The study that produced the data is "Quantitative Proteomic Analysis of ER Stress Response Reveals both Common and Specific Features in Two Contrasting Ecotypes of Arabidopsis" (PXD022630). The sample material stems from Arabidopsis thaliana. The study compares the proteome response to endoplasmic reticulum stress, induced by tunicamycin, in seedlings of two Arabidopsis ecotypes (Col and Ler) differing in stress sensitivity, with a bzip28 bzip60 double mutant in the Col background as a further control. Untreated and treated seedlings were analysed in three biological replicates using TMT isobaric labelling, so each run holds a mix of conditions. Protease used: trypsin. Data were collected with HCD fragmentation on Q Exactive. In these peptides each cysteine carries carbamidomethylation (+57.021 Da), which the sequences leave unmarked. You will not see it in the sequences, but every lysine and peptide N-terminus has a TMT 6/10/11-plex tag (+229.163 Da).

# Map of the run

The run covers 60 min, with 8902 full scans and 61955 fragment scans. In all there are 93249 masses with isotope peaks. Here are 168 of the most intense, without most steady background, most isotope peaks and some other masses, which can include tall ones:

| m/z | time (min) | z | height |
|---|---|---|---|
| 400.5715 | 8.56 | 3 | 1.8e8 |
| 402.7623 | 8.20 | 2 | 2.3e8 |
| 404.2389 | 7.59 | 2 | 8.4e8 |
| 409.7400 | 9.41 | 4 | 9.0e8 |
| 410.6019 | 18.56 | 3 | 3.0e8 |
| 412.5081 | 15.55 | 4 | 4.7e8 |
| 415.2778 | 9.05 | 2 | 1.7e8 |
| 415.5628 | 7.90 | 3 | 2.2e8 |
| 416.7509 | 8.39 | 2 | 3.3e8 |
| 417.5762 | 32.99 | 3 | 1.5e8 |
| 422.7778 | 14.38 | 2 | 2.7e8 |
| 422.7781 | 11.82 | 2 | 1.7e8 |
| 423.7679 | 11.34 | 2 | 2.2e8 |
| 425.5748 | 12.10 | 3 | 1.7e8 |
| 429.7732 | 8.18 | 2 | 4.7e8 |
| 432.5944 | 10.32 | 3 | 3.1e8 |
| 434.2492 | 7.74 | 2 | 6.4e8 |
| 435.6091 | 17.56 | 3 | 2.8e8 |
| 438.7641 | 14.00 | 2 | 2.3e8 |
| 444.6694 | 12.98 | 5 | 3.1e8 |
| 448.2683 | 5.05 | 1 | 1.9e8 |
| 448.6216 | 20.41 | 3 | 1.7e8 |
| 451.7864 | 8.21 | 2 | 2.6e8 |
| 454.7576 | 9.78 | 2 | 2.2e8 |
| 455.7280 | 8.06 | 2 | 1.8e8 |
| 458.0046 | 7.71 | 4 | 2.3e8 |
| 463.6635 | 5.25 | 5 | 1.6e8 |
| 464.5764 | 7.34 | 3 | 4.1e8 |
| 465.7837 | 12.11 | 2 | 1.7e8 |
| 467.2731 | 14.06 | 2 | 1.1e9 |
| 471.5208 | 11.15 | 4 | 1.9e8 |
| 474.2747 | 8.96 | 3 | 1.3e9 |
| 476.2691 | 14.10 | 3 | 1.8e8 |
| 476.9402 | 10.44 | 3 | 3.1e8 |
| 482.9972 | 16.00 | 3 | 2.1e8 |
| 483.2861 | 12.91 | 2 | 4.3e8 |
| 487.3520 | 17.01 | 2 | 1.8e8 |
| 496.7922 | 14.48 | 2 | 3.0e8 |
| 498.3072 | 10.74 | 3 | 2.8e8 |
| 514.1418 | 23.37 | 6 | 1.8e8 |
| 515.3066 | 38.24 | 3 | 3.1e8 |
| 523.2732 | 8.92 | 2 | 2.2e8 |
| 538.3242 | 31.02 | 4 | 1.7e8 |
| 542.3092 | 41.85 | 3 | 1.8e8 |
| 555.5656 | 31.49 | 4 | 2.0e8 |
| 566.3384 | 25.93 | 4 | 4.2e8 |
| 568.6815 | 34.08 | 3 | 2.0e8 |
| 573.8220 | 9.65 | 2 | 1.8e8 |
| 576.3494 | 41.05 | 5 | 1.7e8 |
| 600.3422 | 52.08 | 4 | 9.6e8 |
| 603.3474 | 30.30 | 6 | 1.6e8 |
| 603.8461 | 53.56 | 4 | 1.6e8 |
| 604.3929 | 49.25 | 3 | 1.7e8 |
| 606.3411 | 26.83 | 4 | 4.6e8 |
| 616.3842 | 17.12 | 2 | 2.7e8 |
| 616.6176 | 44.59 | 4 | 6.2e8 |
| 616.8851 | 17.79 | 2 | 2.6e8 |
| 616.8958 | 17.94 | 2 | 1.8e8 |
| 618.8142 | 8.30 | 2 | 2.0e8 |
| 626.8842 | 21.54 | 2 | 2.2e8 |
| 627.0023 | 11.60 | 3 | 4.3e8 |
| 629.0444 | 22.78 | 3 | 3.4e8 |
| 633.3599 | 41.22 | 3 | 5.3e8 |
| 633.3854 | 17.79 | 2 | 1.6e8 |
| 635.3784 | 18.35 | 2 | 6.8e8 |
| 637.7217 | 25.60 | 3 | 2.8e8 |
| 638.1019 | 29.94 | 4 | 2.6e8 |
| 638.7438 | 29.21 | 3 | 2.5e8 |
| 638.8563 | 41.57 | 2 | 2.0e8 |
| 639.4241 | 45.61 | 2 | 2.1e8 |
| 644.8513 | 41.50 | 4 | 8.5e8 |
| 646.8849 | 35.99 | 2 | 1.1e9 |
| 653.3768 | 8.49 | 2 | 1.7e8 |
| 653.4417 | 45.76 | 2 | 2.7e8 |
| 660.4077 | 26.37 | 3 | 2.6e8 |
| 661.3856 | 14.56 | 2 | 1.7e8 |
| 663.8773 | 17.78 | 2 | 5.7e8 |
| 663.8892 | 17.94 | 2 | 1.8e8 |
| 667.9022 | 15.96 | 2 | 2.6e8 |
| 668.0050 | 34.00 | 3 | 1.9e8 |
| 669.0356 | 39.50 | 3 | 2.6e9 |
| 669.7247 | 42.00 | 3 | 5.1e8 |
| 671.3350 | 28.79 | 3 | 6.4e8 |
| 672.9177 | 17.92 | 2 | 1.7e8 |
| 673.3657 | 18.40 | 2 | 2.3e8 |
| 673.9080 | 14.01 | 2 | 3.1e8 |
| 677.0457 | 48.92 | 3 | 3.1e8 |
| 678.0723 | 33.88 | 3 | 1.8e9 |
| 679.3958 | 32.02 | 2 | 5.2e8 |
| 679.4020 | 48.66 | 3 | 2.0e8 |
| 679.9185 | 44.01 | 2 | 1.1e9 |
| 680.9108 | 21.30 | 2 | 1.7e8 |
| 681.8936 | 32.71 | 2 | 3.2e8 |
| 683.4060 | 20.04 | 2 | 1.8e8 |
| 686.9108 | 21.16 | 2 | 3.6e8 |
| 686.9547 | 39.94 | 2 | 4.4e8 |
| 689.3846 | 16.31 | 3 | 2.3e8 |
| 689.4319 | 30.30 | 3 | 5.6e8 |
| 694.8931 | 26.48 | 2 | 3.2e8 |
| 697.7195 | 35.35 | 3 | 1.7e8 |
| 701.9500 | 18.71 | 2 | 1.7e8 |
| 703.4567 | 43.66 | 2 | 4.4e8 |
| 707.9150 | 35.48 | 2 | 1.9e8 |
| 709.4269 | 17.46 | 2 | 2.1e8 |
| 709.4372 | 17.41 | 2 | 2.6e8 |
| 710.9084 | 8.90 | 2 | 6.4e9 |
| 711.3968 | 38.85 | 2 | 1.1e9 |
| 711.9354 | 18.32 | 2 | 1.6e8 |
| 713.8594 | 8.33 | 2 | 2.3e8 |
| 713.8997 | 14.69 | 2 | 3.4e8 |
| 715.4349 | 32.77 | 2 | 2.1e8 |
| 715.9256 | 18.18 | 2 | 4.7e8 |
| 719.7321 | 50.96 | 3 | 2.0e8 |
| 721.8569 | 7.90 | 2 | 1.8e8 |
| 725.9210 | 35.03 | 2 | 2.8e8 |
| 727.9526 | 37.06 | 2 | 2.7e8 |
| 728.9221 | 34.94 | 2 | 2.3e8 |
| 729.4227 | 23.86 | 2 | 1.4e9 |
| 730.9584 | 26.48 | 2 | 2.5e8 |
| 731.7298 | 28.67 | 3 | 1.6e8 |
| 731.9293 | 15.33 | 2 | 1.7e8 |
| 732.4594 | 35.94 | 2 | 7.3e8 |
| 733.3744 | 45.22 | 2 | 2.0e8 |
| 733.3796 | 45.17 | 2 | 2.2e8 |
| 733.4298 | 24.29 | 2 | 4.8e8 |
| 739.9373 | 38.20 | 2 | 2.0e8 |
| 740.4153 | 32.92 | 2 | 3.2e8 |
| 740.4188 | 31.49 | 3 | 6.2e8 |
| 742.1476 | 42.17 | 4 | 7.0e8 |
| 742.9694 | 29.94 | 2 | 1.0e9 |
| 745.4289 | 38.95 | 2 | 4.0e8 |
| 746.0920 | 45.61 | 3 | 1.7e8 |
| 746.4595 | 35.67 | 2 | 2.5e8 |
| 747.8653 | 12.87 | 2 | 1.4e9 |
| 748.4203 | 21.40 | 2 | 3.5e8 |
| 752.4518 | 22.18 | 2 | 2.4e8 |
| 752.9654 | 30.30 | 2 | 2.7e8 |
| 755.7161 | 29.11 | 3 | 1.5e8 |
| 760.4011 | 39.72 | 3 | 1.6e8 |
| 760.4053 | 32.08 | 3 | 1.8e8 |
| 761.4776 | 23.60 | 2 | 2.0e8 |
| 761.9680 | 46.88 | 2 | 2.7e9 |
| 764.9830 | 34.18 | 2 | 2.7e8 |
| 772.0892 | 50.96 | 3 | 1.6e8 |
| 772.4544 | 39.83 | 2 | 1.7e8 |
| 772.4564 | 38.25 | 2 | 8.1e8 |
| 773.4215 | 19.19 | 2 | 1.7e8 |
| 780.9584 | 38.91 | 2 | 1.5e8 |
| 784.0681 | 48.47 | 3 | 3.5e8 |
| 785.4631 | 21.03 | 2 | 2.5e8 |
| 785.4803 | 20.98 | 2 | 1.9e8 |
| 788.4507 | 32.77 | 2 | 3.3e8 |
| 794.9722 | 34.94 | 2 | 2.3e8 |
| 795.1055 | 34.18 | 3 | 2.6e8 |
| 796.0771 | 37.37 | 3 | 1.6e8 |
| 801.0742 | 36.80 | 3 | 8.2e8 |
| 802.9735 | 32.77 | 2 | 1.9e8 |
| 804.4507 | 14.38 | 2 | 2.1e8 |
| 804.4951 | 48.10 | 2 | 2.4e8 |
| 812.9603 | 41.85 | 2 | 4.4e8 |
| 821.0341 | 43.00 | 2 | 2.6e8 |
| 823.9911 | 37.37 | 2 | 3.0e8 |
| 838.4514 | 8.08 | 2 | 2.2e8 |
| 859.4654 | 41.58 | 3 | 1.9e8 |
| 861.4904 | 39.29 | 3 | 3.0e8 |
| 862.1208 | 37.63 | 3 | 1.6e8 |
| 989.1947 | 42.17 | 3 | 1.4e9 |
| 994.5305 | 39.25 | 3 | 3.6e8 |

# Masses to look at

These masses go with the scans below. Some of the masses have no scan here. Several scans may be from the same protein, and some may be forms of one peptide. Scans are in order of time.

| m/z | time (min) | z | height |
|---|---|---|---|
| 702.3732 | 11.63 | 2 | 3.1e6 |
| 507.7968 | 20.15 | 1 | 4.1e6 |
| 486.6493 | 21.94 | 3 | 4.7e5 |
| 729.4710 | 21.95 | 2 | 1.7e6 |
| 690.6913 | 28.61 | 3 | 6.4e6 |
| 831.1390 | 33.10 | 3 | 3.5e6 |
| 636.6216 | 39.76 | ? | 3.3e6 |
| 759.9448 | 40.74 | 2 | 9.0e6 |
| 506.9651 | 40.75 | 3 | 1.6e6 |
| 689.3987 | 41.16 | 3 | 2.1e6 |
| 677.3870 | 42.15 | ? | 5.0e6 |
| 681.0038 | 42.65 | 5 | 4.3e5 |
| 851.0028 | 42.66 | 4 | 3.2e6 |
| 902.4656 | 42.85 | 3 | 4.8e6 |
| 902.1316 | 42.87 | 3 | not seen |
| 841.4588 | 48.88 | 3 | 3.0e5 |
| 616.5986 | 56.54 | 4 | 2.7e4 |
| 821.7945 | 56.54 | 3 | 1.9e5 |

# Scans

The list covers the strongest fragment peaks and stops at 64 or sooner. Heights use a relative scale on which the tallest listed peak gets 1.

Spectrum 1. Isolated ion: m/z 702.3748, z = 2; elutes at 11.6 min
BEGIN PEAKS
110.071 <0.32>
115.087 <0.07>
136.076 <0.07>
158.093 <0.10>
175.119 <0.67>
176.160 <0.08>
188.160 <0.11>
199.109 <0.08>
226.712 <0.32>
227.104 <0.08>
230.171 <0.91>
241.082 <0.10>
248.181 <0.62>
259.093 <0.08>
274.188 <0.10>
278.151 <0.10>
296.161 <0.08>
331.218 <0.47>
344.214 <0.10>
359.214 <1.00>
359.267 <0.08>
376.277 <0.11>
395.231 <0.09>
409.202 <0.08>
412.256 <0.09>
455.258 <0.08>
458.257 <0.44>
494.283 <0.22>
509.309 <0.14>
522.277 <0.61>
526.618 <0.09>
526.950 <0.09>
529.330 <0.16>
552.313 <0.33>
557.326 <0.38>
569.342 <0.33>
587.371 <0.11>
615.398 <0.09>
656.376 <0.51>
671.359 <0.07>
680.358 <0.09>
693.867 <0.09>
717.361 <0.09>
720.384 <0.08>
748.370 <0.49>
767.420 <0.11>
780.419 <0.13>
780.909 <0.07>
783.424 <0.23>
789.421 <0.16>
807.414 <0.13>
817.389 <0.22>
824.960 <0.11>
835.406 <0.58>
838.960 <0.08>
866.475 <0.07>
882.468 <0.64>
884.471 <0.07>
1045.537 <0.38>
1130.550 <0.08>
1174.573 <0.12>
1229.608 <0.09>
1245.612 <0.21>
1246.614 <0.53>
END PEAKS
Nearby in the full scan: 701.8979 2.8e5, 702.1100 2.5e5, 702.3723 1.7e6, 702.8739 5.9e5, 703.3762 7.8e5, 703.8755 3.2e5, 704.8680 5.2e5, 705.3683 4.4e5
Identified fragments: 175.119 (y1), 274.188 (y2), 569.342 (y5), 656.376 (y6), 882.468 (y8), 1045.537 (y9), 359.214 (b1), 522.277 (b2), 748.370 (b4), 835.406 (b5), 1130.550 (b8), 158.093 (y1-17), 455.258 (y4-17), 552.313 (y5-17), 817.389 (b5-18), 331.218 (a1), 494.283 (a2), 720.384 (a4), 807.414 (a5), 693.867 (precursor-17^2+), 199.109 (internal PT), 227.104 (internal PE), 278.151 (internal PPT-18), 296.161 (internal PPT), 395.231 (internal PPTV), 136.076 (imm. Y), 230.171 (whole tag)
Top hit: EYPESPPTVR - 0.90
Source protein: Ubiquitin-conjugating enzyme E2 variant 1A (UEV1A, Q93YP0)

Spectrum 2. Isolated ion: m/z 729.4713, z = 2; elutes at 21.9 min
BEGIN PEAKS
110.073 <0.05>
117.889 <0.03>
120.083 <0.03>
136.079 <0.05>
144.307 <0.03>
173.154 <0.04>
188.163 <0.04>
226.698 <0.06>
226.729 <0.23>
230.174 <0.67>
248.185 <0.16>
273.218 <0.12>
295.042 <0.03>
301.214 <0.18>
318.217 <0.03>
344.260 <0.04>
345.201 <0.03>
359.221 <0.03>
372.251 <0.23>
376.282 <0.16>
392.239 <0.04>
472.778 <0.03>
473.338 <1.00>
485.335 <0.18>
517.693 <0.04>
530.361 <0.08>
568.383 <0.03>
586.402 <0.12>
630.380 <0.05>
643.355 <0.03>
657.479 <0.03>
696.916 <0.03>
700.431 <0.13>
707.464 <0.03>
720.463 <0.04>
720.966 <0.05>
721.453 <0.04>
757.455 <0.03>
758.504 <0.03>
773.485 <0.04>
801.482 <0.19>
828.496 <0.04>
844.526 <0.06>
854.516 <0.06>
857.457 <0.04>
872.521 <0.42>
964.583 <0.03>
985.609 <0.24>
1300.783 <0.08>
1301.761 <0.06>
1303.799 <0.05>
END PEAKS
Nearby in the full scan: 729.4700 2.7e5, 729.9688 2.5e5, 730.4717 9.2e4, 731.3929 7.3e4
Identified fragments: 376.282 (y1), 473.338 (y2), 758.504 (y5), 301.214 (b1), 372.251 (b2), 485.335 (b3), 700.431 (b5), 801.482 (b6), 872.521 (b7), 985.609 (b8), 568.383 (b4-18), 854.516 (b7-18), 273.218 (a1), 344.260 (a2), 773.485 (a6), 844.526 (a7), 720.463 (precursor-18^2+), 720.966 (precursor-17^2+), 230.174 (whole tag)
Top hit: AALTNTAIPK - 0.98
Source protein: Ribosomal RNA-processing protein 42 (RRP42, Q9FPI0)

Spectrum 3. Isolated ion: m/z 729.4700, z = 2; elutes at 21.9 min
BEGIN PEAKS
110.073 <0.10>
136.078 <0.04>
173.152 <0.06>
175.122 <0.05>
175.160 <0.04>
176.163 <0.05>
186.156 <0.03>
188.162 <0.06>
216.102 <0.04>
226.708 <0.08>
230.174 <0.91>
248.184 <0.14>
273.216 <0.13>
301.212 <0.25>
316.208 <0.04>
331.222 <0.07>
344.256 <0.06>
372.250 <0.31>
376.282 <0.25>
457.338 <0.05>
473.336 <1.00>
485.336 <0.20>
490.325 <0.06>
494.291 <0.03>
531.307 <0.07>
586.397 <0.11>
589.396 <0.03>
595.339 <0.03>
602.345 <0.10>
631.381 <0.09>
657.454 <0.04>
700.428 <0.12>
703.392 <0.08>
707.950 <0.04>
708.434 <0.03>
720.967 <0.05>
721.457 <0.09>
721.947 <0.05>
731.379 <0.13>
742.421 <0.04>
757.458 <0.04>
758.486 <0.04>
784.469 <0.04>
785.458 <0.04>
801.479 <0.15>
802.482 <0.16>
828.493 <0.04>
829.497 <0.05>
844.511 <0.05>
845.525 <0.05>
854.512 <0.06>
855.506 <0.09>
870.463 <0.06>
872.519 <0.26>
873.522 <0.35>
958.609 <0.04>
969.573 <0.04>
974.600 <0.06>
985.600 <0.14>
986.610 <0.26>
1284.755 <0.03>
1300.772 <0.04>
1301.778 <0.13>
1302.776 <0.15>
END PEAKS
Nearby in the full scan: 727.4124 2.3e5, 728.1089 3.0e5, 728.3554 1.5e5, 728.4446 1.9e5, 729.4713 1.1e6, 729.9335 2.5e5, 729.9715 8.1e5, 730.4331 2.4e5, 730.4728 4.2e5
Same precursor as scan 2 and at about the same time. Recurring here: scan 2's b2, b3, b5, b6, b7, b8, y1 and y2.
Identified fragments: 376.282 (y1), 473.336 (y2), 657.454 (y4), 301.212 (b1), 372.250 (b2), 485.336 (b3), 700.428 (b5), 801.479 (b6), 872.519 (b7), 985.600 (b8), 854.512 (b7-18), 273.216 (a1), 344.256 (a2), 457.338 (a3), 844.511 (a7), 216.102 (internal TN), 230.174 (whole tag), 845.525 (a7 iso1)
Top hit: AALTNTAIPK - 0.98
Source protein: Ribosomal RNA-processing protein 42 (RRP42, Q9FPI0)

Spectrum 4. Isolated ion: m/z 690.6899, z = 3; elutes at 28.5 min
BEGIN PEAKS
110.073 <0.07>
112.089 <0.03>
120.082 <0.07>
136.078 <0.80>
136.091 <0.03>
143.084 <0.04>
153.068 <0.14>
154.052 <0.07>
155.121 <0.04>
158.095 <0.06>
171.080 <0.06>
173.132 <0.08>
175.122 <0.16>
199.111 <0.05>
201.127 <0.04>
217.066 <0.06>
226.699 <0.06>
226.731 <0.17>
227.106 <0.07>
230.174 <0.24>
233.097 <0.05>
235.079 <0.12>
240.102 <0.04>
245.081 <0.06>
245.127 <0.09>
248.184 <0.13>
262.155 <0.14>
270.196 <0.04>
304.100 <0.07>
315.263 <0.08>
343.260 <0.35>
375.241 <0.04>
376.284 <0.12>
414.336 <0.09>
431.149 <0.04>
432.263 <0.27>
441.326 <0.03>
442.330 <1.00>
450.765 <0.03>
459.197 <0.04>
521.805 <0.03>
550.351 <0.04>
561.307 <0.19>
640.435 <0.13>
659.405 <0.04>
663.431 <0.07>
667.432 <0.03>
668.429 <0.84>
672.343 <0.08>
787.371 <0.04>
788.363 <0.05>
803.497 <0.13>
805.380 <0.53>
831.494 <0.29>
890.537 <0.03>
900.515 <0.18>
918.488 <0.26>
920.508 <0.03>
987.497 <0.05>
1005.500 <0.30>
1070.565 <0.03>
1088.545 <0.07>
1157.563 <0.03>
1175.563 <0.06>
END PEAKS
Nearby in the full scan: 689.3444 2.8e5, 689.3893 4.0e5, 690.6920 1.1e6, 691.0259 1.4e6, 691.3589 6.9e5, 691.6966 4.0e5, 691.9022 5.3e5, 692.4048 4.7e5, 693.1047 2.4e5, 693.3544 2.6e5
Identified fragments: 175.122 (y1), 262.155 (y2), 375.241 (y3), 432.263 (y4), 561.307 (y5), 805.380 (y7), 1005.500 (y9), 343.260 (b1), 442.330 (b2), 668.429 (b4), 831.494 (b5), 158.095 (y1-17), 245.127 (y2-17), 672.343 (y6-18), 787.371 (y7-18), 987.497 (y9-18), 1088.545 (y10-64), 1175.563 (y11-64), 900.515 (b6-18), 315.263 (a1), 414.336 (a2), 640.435 (a4), 803.497 (a5), 173.132 (internal SL-28), 199.111 (internal PE-28), 201.127 (internal SL), 217.066 (internal SM[Oxidation]-18), 227.106 (internal PE), 235.079 (internal SM[Oxidation]), 245.081 (internal DE), 431.149 (internal DEEG), 112.089 (imm. R-17), 136.078 (imm. Y), 230.174 (whole tag)
Top hit: LVPEYSM[Oxidation]SLDEEGISR - 0.99
Source protein: Coatomer subunit delta (At5g05010, Q93Y22)

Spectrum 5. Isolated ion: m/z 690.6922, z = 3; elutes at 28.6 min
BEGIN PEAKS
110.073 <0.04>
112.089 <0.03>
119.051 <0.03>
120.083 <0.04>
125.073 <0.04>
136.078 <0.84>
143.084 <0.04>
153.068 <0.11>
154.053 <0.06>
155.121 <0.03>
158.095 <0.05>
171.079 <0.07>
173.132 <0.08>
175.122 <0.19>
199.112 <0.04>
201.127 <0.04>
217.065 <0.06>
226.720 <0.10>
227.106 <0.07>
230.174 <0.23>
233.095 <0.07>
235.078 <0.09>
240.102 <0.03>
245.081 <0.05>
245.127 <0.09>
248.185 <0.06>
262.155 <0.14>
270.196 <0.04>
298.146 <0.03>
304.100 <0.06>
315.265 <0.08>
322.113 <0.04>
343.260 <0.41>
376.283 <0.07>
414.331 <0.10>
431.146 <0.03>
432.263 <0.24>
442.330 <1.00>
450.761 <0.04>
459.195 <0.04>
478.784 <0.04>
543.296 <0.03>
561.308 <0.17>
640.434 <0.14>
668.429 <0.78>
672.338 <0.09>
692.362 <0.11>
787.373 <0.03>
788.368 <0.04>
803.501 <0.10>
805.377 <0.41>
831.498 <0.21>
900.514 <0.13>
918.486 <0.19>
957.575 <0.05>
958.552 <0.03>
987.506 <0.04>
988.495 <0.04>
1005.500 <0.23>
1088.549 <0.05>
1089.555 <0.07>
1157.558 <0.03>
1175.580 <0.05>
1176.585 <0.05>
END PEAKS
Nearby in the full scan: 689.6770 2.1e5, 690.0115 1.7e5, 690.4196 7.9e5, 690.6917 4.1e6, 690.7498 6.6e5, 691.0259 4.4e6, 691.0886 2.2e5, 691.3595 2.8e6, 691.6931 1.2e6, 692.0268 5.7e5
Same precursor as scan 4 and at about the same time. The peaks in common include scan 4's b4, b5, y1, y2, y4, y5, y7 and y9.
Identified fragments: 175.122 (y1), 262.155 (y2), 432.263 (y4), 561.308 (y5), 805.377 (y7), 1005.500 (y9), 343.260 (b1), 442.330 (b2), 668.429 (b4), 831.498 (b5), 158.095 (y1-17), 245.127 (y2-17), 543.296 (y5-18), 672.338 (y6-18), 787.373 (y7-18), 1088.549 (y10-64), 1175.580 (y11-64), 900.514 (b6-18), 315.265 (a1), 414.331 (a2), 640.434 (a4), 803.501 (a5), 173.132 (internal SL-28), 199.112 (internal PE-28), 201.127 (internal SL), 217.065 (internal SM[Oxidation]-18), 227.106 (internal PE), 235.078 (internal SM[Oxidation]), 245.081 (internal DE), 304.100 (internal SM[Oxidation]S-18), 322.113 (internal SM[Oxidation]S), 431.146 (internal DEEG), 112.089 (imm. R-17), 136.078 (imm. Y), 230.174 (whole tag), 1176.585 (y11-64 iso1)
Top hit: LVPEYSM[Oxidation]SLDEEGISR - 0.99
Source protein: Coatomer subunit delta (At5g05010, Q93Y22)

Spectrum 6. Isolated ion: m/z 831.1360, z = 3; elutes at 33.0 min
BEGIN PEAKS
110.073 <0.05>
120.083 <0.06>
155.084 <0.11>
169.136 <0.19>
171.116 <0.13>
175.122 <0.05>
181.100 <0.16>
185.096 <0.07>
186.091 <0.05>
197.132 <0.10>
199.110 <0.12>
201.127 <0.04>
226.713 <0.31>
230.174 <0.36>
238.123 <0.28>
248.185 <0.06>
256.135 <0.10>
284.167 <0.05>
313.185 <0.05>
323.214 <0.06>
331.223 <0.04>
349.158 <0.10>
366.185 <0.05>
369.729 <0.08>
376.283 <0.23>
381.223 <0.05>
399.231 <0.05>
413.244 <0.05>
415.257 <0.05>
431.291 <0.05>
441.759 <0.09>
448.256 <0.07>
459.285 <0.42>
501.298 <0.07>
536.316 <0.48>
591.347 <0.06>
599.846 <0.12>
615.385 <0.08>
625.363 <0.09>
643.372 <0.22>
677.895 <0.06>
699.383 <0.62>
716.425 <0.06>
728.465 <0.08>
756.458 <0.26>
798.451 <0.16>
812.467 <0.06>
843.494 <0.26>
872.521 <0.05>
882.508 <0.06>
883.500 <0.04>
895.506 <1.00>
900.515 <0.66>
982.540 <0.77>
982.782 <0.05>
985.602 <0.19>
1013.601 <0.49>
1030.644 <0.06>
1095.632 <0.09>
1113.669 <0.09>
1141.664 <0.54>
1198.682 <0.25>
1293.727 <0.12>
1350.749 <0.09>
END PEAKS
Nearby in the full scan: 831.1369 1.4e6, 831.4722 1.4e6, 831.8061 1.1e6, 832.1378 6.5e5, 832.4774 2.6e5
Identified fragments: 376.283 (y1), 536.316 (y2), 699.383 (y3), 798.451 (y4), 895.506 (y5), 448.256 (y5^2+), 982.540 (y6), 1095.632 (y7), 1293.727 (y9), 1350.749 (y10), 331.223 (b1), 459.285 (b2), 643.372 (b4), 756.458 (b5), 843.494 (b6), 900.515 (b7), 1013.601 (b8), 1141.664 (b9), 1198.682 (b10), 625.363 (b4-18), 882.508 (b7-18), 431.291 (a2), 615.385 (a4), 728.465 (a5), 872.521 (a7), 985.602 (a8), 1113.669 (a9), 155.084 (internal GP), 169.136 (internal PV-28), 171.116 (internal GL), 181.100 (internal PT-18), 185.096 (internal PS), 186.091 (internal QG), 197.132 (internal PV), 199.110 (internal PT), 201.127 (internal SL), 238.123 (internal GPT-18), 256.135 (internal GPT), 284.167 (internal SPV), 399.231 (internal PTIS), 230.174 (whole tag), 883.500 (b7-18 iso1)
Top hit: TQPSLSGLQGPTISPVYCK - 0.99
Source protein: ATP phosphoribosyltransferase 2, chloroplastic (HISN1B, Q8GSJ1)

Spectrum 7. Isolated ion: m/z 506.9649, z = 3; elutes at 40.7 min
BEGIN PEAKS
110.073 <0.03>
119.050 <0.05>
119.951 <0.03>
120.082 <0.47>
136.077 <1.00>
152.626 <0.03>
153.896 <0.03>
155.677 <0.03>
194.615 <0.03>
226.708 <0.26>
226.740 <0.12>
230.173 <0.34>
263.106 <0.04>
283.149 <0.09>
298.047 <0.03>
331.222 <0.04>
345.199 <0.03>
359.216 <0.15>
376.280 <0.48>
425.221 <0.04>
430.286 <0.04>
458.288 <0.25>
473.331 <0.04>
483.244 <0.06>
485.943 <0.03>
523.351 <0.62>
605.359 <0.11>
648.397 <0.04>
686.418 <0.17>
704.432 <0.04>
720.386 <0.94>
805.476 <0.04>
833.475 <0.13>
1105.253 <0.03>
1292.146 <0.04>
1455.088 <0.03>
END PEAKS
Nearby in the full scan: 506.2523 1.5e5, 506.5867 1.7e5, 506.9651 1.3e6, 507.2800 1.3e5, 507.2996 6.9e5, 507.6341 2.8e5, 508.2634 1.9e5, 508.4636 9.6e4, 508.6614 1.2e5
Identified fragments: 376.280 (y1), 523.351 (y2), 686.418 (y3), 359.216 (b1), 458.288 (b2), 605.359 (b3), 720.386 (b4), 833.475 (b5), 331.222 (a1), 805.476 (a5), 263.106 (internal FD), 120.082 (imm. F), 136.077 (imm. Y), 230.173 (whole tag)
Top hit: EVFDIYFK - 0.98
Source protein: 2-oxoglutarate (2OG) and Fe(II)-dependent oxygenase superfamily protein (2-OXOGLUTARATE, Q9LJ65)

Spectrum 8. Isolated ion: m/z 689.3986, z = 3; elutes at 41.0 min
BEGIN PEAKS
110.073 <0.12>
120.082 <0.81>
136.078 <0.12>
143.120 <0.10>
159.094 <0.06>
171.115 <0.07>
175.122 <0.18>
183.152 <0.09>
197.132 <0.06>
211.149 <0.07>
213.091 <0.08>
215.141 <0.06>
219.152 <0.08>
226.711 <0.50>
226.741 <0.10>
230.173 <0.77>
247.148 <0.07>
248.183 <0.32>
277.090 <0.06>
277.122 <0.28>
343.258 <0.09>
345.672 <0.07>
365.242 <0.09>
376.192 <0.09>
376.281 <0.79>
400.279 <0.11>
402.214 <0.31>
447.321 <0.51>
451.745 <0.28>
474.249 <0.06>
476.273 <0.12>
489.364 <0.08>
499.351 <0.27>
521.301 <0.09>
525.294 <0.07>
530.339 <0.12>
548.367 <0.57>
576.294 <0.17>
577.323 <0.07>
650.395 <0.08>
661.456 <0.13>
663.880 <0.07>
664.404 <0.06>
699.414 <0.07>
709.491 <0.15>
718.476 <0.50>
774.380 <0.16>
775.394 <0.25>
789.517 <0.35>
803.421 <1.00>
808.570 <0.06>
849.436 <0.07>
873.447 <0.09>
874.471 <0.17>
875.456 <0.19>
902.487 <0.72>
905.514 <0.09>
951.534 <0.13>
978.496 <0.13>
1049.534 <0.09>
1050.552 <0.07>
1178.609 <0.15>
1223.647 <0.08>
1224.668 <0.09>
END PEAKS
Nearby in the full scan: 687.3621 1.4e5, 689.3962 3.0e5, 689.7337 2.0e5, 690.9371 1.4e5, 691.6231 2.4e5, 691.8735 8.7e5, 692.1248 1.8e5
Identified fragments: 376.281 (y1), 447.321 (y2), 548.367 (y3), 661.456 (y4), 718.476 (y5), 789.517 (y6), 576.294 (b4), 803.421 (b6), 902.487 (b7), 1178.609 (b9), 143.120 (internal VA-28), 171.115 (internal VA), 197.132 (internal IT-18), 215.141 (internal IT), 219.152 (internal VF-28), 247.148 (internal VF), 277.122 (internal FE), 376.192 (internal VFE), 120.082 (imm. F), 230.173 (whole tag)
Top hit: SSGDNLVFEVAGITAK - 0.99
Source protein: hypothetical protein (At5g19590, A0A384LAG8)

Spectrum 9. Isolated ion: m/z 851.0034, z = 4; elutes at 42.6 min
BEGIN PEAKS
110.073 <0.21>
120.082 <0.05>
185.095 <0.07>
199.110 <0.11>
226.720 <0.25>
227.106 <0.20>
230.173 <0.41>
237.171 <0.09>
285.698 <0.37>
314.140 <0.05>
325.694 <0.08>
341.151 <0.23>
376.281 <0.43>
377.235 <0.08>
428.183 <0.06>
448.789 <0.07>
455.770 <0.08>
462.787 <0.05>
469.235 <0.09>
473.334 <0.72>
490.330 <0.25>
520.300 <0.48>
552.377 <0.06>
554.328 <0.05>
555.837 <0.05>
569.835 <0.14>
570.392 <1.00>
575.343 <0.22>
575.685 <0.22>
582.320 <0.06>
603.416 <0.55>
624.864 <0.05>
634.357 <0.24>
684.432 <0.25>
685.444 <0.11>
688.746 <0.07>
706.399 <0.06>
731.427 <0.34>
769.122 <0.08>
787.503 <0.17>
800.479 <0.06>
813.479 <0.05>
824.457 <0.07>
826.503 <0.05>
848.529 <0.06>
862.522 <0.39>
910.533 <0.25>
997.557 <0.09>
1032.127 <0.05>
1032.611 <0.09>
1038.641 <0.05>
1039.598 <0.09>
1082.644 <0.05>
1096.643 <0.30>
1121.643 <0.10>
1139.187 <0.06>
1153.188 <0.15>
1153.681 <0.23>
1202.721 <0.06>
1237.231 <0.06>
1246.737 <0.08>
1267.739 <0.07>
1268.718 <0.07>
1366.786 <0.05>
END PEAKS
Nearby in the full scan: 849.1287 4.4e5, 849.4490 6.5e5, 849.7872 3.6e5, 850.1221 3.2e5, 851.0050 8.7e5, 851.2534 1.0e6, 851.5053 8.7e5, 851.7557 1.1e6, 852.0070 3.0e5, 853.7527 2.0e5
Identified fragments: 376.281 (y1), 473.334 (y2), 237.171 (y2^2+), 570.392 (y3), 285.698 (y3^2+), 684.432 (y4), 813.479 (y5), 910.533 (y6), 455.770 (y6^2+), 997.557 (y7), 1096.643 (y8), 490.330 (b2), 603.416 (b3), 787.503 (b5), 462.787 (b6^2+), 1039.598 (b7), 520.300 (b7^2+), 569.835 (b8^2+), 634.357 (b9^2+), 1366.786 (b10), 862.522 (b11^2+), 731.427 (b15^3+), 1153.188 (b16^2+), 769.122 (b16^3+), 1202.721 (b17^2+), 552.377 (y3-18), 1237.231 (b18-18^2+), 185.095 (internal PS), 199.110 (internal PE-28), 227.106 (internal PE), 314.140 (internal SPE), 341.151 (internal PEN), 428.183 (internal SPEN), 469.235 (internal PLEE), 582.320 (internal PLEEL), 110.073 (imm. H), 120.082 (imm. F), 230.173 (whole tag), 685.444 (y4 iso1), 1153.681 (b16^2+ iso1)
Top hit: FLLPSHDVEVKPLEELVSPENPPK - 0.99
Source protein: 2-oxoglutarate (2OG) and Fe(II)-dependent oxygenase superfamily protein (2-OXOGLUTARATE, Q9LJ65)

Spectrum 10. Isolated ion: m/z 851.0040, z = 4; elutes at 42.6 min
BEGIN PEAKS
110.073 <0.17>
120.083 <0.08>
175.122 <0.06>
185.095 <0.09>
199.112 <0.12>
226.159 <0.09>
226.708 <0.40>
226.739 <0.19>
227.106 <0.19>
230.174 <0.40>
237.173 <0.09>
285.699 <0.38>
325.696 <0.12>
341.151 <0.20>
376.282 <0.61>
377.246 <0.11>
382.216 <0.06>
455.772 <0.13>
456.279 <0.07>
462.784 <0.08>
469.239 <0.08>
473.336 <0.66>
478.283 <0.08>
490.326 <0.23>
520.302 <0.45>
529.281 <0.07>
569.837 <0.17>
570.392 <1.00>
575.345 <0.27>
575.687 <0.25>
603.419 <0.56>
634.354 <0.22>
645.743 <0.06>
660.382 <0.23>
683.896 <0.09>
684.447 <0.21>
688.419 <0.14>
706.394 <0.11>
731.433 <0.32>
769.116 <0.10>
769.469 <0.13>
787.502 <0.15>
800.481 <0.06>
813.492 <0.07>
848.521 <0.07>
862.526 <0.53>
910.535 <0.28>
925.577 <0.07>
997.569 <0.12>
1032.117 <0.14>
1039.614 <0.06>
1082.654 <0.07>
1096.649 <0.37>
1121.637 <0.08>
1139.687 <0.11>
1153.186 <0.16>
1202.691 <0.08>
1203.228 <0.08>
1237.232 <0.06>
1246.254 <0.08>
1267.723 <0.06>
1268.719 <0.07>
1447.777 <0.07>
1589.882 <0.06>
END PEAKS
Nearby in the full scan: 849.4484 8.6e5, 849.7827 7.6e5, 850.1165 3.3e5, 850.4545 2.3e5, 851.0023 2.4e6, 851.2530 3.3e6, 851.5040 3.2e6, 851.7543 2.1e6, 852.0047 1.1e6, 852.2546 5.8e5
Same precursor as scan 9 and at about the same time. Recurring here: scan 9's y3, y3^2+, y4, y5, y6, y6^2+, y7 and y8.
Identified fragments: 376.282 (y1), 473.336 (y2), 237.173 (y2^2+), 570.392 (y3), 285.699 (y3^2+), 684.447 (y4), 813.492 (y5), 910.535 (y6), 455.772 (y6^2+), 997.569 (y7), 1096.649 (y8), 377.246 (b1), 490.326 (b2), 603.419 (b3), 787.502 (b5), 462.784 (b6^2+), 520.302 (b7^2+), 569.837 (b8^2+), 1267.723 (b9), 634.354 (b9^2+), 683.896 (b10^2+), 862.526 (b11^2+), 575.345 (b11^3+), 1032.117 (b14^2+), 688.419 (b14^3+), 731.433 (b15^3+), 1153.186 (b16^2+), 769.116 (b16^3+), 1246.254 (b18^2+), 1237.232 (b18-18^2+), 185.095 (internal PS), 199.112 (internal PE-28), 227.106 (internal PE), 341.151 (internal PEN), 469.239 (internal PLEE), 110.073 (imm. H), 120.083 (imm. F), 230.174 (whole tag), 456.279 (y6^2+ iso1), 575.687 (b11^3+ iso1), 1268.719 (b9 iso1)
Top hit: FLLPSHDVEVKPLEELVSPENPPK - 0.99
Source protein: 2-oxoglutarate (2OG) and Fe(II)-dependent oxygenase superfamily protein (2-OXOGLUTARATE, Q9LJ65)

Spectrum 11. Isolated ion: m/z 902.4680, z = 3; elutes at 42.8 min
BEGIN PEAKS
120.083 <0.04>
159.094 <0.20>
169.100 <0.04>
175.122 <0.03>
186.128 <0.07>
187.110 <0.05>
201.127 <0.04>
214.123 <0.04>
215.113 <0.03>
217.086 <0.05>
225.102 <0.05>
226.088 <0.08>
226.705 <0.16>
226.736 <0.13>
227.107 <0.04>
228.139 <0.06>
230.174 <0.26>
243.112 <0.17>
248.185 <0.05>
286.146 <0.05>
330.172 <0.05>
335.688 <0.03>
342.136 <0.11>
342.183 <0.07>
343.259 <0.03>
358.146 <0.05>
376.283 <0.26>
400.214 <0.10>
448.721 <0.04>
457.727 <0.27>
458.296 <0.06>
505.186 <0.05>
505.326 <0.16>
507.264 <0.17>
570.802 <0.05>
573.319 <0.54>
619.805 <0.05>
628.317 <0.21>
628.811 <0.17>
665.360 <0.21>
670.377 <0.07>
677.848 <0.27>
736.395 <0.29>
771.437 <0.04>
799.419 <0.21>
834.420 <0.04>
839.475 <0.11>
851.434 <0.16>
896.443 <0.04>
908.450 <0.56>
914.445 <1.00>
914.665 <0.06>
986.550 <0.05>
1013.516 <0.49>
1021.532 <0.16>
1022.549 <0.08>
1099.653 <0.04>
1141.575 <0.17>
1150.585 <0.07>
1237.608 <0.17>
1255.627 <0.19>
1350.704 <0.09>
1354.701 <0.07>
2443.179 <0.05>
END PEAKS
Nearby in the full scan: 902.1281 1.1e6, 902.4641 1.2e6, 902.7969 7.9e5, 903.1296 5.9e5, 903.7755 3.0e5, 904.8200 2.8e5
Identified fragments: 376.283 (y1), 505.326 (y2), 665.360 (y3), 736.395 (y4), 851.434 (y5), 908.450 (y6), 1021.532 (y7), 1150.585 (y8), 1237.608 (y9), 1350.704 (y10), 343.259 (b1), 458.296 (b2), 573.319 (b3), 670.377 (b4), 799.419 (b5), 914.445 (b6), 1013.516 (b7), 1141.575 (b8), 1255.627 (b9), 1354.701 (b10), 896.443 (precursor-17^3+), 186.128 (internal NV-28), 201.127 (internal IS), 214.123 (internal NV), 215.113 (internal QN-28), 217.086 (internal SE), 227.107 (internal PE), 228.139 (internal VQ), 243.112 (internal QN), 286.146 (internal IGD), 330.172 (internal ISE), 342.136 (internal DPE), 342.183 (internal VQN), 230.174 (whole tag), 1022.549 (y7 iso1)
Top hit: LDDPEDVQNVISEIGDACEK at M+1 - 0.99
Source protein: 2-oxoglutarate (2OG) and Fe(II)-dependent oxygenase superfamily protein (2-OXOGLUTARATE, Q9LJ65)

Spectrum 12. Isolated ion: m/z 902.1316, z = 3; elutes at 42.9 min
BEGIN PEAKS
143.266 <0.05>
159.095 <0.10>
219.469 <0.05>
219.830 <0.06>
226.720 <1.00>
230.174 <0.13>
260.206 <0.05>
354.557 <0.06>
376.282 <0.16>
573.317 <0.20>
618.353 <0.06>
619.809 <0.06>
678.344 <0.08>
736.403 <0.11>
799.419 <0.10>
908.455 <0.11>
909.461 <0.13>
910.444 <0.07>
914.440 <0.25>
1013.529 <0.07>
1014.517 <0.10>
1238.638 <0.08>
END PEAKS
Identified fragments: 376.282 (y1), 736.403 (y4), 908.455 (y6), 573.317 (b3), 799.419 (b5), 914.440 (b6), 1013.529 (b7), 230.174 (whole tag)
Top hit: LDDPEDVQNVISEIGDACEK - 0.90
Source protein: 2-oxoglutarate (2OG) and Fe(II)-dependent oxygenase superfamily protein (2-OXOGLUTARATE, Q9LJ65)

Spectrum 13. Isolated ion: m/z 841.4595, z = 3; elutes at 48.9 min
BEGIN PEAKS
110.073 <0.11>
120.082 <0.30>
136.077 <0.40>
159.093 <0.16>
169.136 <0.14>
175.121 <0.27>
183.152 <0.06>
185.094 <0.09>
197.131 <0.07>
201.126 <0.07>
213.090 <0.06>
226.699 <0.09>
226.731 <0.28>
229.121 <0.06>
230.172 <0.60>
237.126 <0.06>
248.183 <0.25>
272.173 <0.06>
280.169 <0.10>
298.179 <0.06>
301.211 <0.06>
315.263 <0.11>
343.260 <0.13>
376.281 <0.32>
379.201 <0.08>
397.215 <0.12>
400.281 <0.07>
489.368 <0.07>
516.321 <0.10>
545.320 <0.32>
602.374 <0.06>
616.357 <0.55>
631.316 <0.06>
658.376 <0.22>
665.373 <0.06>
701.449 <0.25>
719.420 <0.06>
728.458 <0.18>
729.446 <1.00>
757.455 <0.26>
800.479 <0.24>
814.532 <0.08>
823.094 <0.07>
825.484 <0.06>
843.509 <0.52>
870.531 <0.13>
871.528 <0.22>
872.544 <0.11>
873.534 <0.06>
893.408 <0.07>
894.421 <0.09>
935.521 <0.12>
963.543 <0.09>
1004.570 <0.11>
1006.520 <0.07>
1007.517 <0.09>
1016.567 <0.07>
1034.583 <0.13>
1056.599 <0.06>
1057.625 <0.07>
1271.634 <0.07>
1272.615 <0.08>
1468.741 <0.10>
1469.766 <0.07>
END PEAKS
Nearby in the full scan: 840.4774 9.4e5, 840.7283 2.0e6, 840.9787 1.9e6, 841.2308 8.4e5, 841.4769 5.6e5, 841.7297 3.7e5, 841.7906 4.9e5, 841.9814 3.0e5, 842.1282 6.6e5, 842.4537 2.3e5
Identified fragments: 175.121 (y1), 272.173 (y2), 631.316 (y5), 893.408 (y7), 1006.520 (y8), 301.211 (b1), 400.281 (b2), 658.376 (b6), 757.455 (b7), 870.531 (b8), 729.446 (a7), 280.169 (internal PVT-18), 298.179 (internal PVT), 120.082 (imm. F), 136.077 (imm. Y), 230.172 (whole tag), 1007.517 (y8 iso1)
Top hit: AVGGSGVLVSPVTYIFDEETPR - 0.95
Source protein: a variant or close relative of ATP phosphoribosyltransferase 2, chloroplastic (HISN1B, Q8GSJ1)

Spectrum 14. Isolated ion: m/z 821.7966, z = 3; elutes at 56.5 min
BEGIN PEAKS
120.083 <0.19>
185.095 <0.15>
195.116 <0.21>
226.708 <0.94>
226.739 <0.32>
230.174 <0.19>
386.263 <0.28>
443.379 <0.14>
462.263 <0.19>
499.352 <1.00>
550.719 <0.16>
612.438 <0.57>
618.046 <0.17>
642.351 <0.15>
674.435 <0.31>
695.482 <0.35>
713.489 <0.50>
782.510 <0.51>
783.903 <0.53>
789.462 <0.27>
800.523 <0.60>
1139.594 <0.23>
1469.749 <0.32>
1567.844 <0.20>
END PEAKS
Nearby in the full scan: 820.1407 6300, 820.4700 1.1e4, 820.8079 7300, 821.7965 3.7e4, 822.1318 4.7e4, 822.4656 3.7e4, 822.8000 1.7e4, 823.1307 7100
Identified fragments: 462.263 (y4), 674.435 (y6), 789.462 (y7), 1469.749 (y13), 783.903 (y14^2+), 386.263 (b2), 499.352 (b3), 612.438 (b4), 713.489 (b5), 800.523 (b6), 695.482 (b5-18), 782.510 (b6-18), 185.095 (internal SP), 195.116 (internal PP), 120.083 (imm. F), 230.174 (whole tag)
Top hit: GVLLTSPPPSFSFDDLVSSLR - 0.99
Source protein: AT5g01210/F7J8_190 (At5g01210, Q9LFB5)

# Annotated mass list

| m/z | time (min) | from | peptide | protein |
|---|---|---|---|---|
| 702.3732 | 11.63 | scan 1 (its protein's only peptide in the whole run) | EYPESPPTVR | UEV1A (rests on one peptide) |
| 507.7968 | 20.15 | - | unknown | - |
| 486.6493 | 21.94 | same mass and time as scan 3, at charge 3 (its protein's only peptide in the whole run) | AALTNTAIPK | RRP42 (rests on one peptide) |
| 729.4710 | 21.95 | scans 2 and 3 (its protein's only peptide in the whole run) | AALTNTAIPK | RRP42 (rests on one peptide) |
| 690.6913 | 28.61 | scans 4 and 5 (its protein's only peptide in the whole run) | LVPEYSM[Oxidation]SLDEEGISR | At5g05010 (rests on one peptide) |
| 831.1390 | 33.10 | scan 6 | TQPSLSGLQGPTISPVYCK | HISN1B |
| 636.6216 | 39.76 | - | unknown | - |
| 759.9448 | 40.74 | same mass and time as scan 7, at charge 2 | EVFDIYFK | 2-OXOGLUTARATE |
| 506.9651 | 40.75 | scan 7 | EVFDIYFK | 2-OXOGLUTARATE |
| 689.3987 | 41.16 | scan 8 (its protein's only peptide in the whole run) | SSGDNLVFEVAGITAK | hypothetical protein (A0A384LAG8) (rests on one peptide) |
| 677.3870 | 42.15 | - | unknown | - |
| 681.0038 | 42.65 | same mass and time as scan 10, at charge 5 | FLLPSHDVEVKPLEELVSPENPPK | 2-OXOGLUTARATE |
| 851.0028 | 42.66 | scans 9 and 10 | FLLPSHDVEVKPLEELVSPENPPK | 2-OXOGLUTARATE |
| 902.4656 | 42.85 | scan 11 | LDDPEDVQNVISEIGDACEK at M+1 | 2-OXOGLUTARATE |
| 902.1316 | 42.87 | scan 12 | LDDPEDVQNVISEIGDACEK | 2-OXOGLUTARATE |
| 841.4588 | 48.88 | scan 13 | AVGGSGVLVSPVTYIFDEETPR | a variant or close relative of HISN1B |
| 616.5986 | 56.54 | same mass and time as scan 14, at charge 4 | GVLLTSPPPSFSFDDLVSSLR | AT5g01210/F7J8_190 (Q9LFB5) |
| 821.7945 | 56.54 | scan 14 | GVLLTSPPPSFSFDDLVSSLR | AT5g01210/F7J8_190 (Q9LFB5) |

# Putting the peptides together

- Scans 6 and 13: 2 peptides of ATP phosphoribosyltransferase 2, chloroplastic (HISN1B, Q8GSJ1) or of its close relatives.
- Scans 7, 9, 10, 11 and 12: 3 peptides of 2-oxoglutarate (2OG) and Fe(II)-dependent oxygenase superfamily protein (2-OXOGLUTARATE, Q9LJ65). These scans cover residues 36-55, 116-123 and 291-314 of its 349 residues.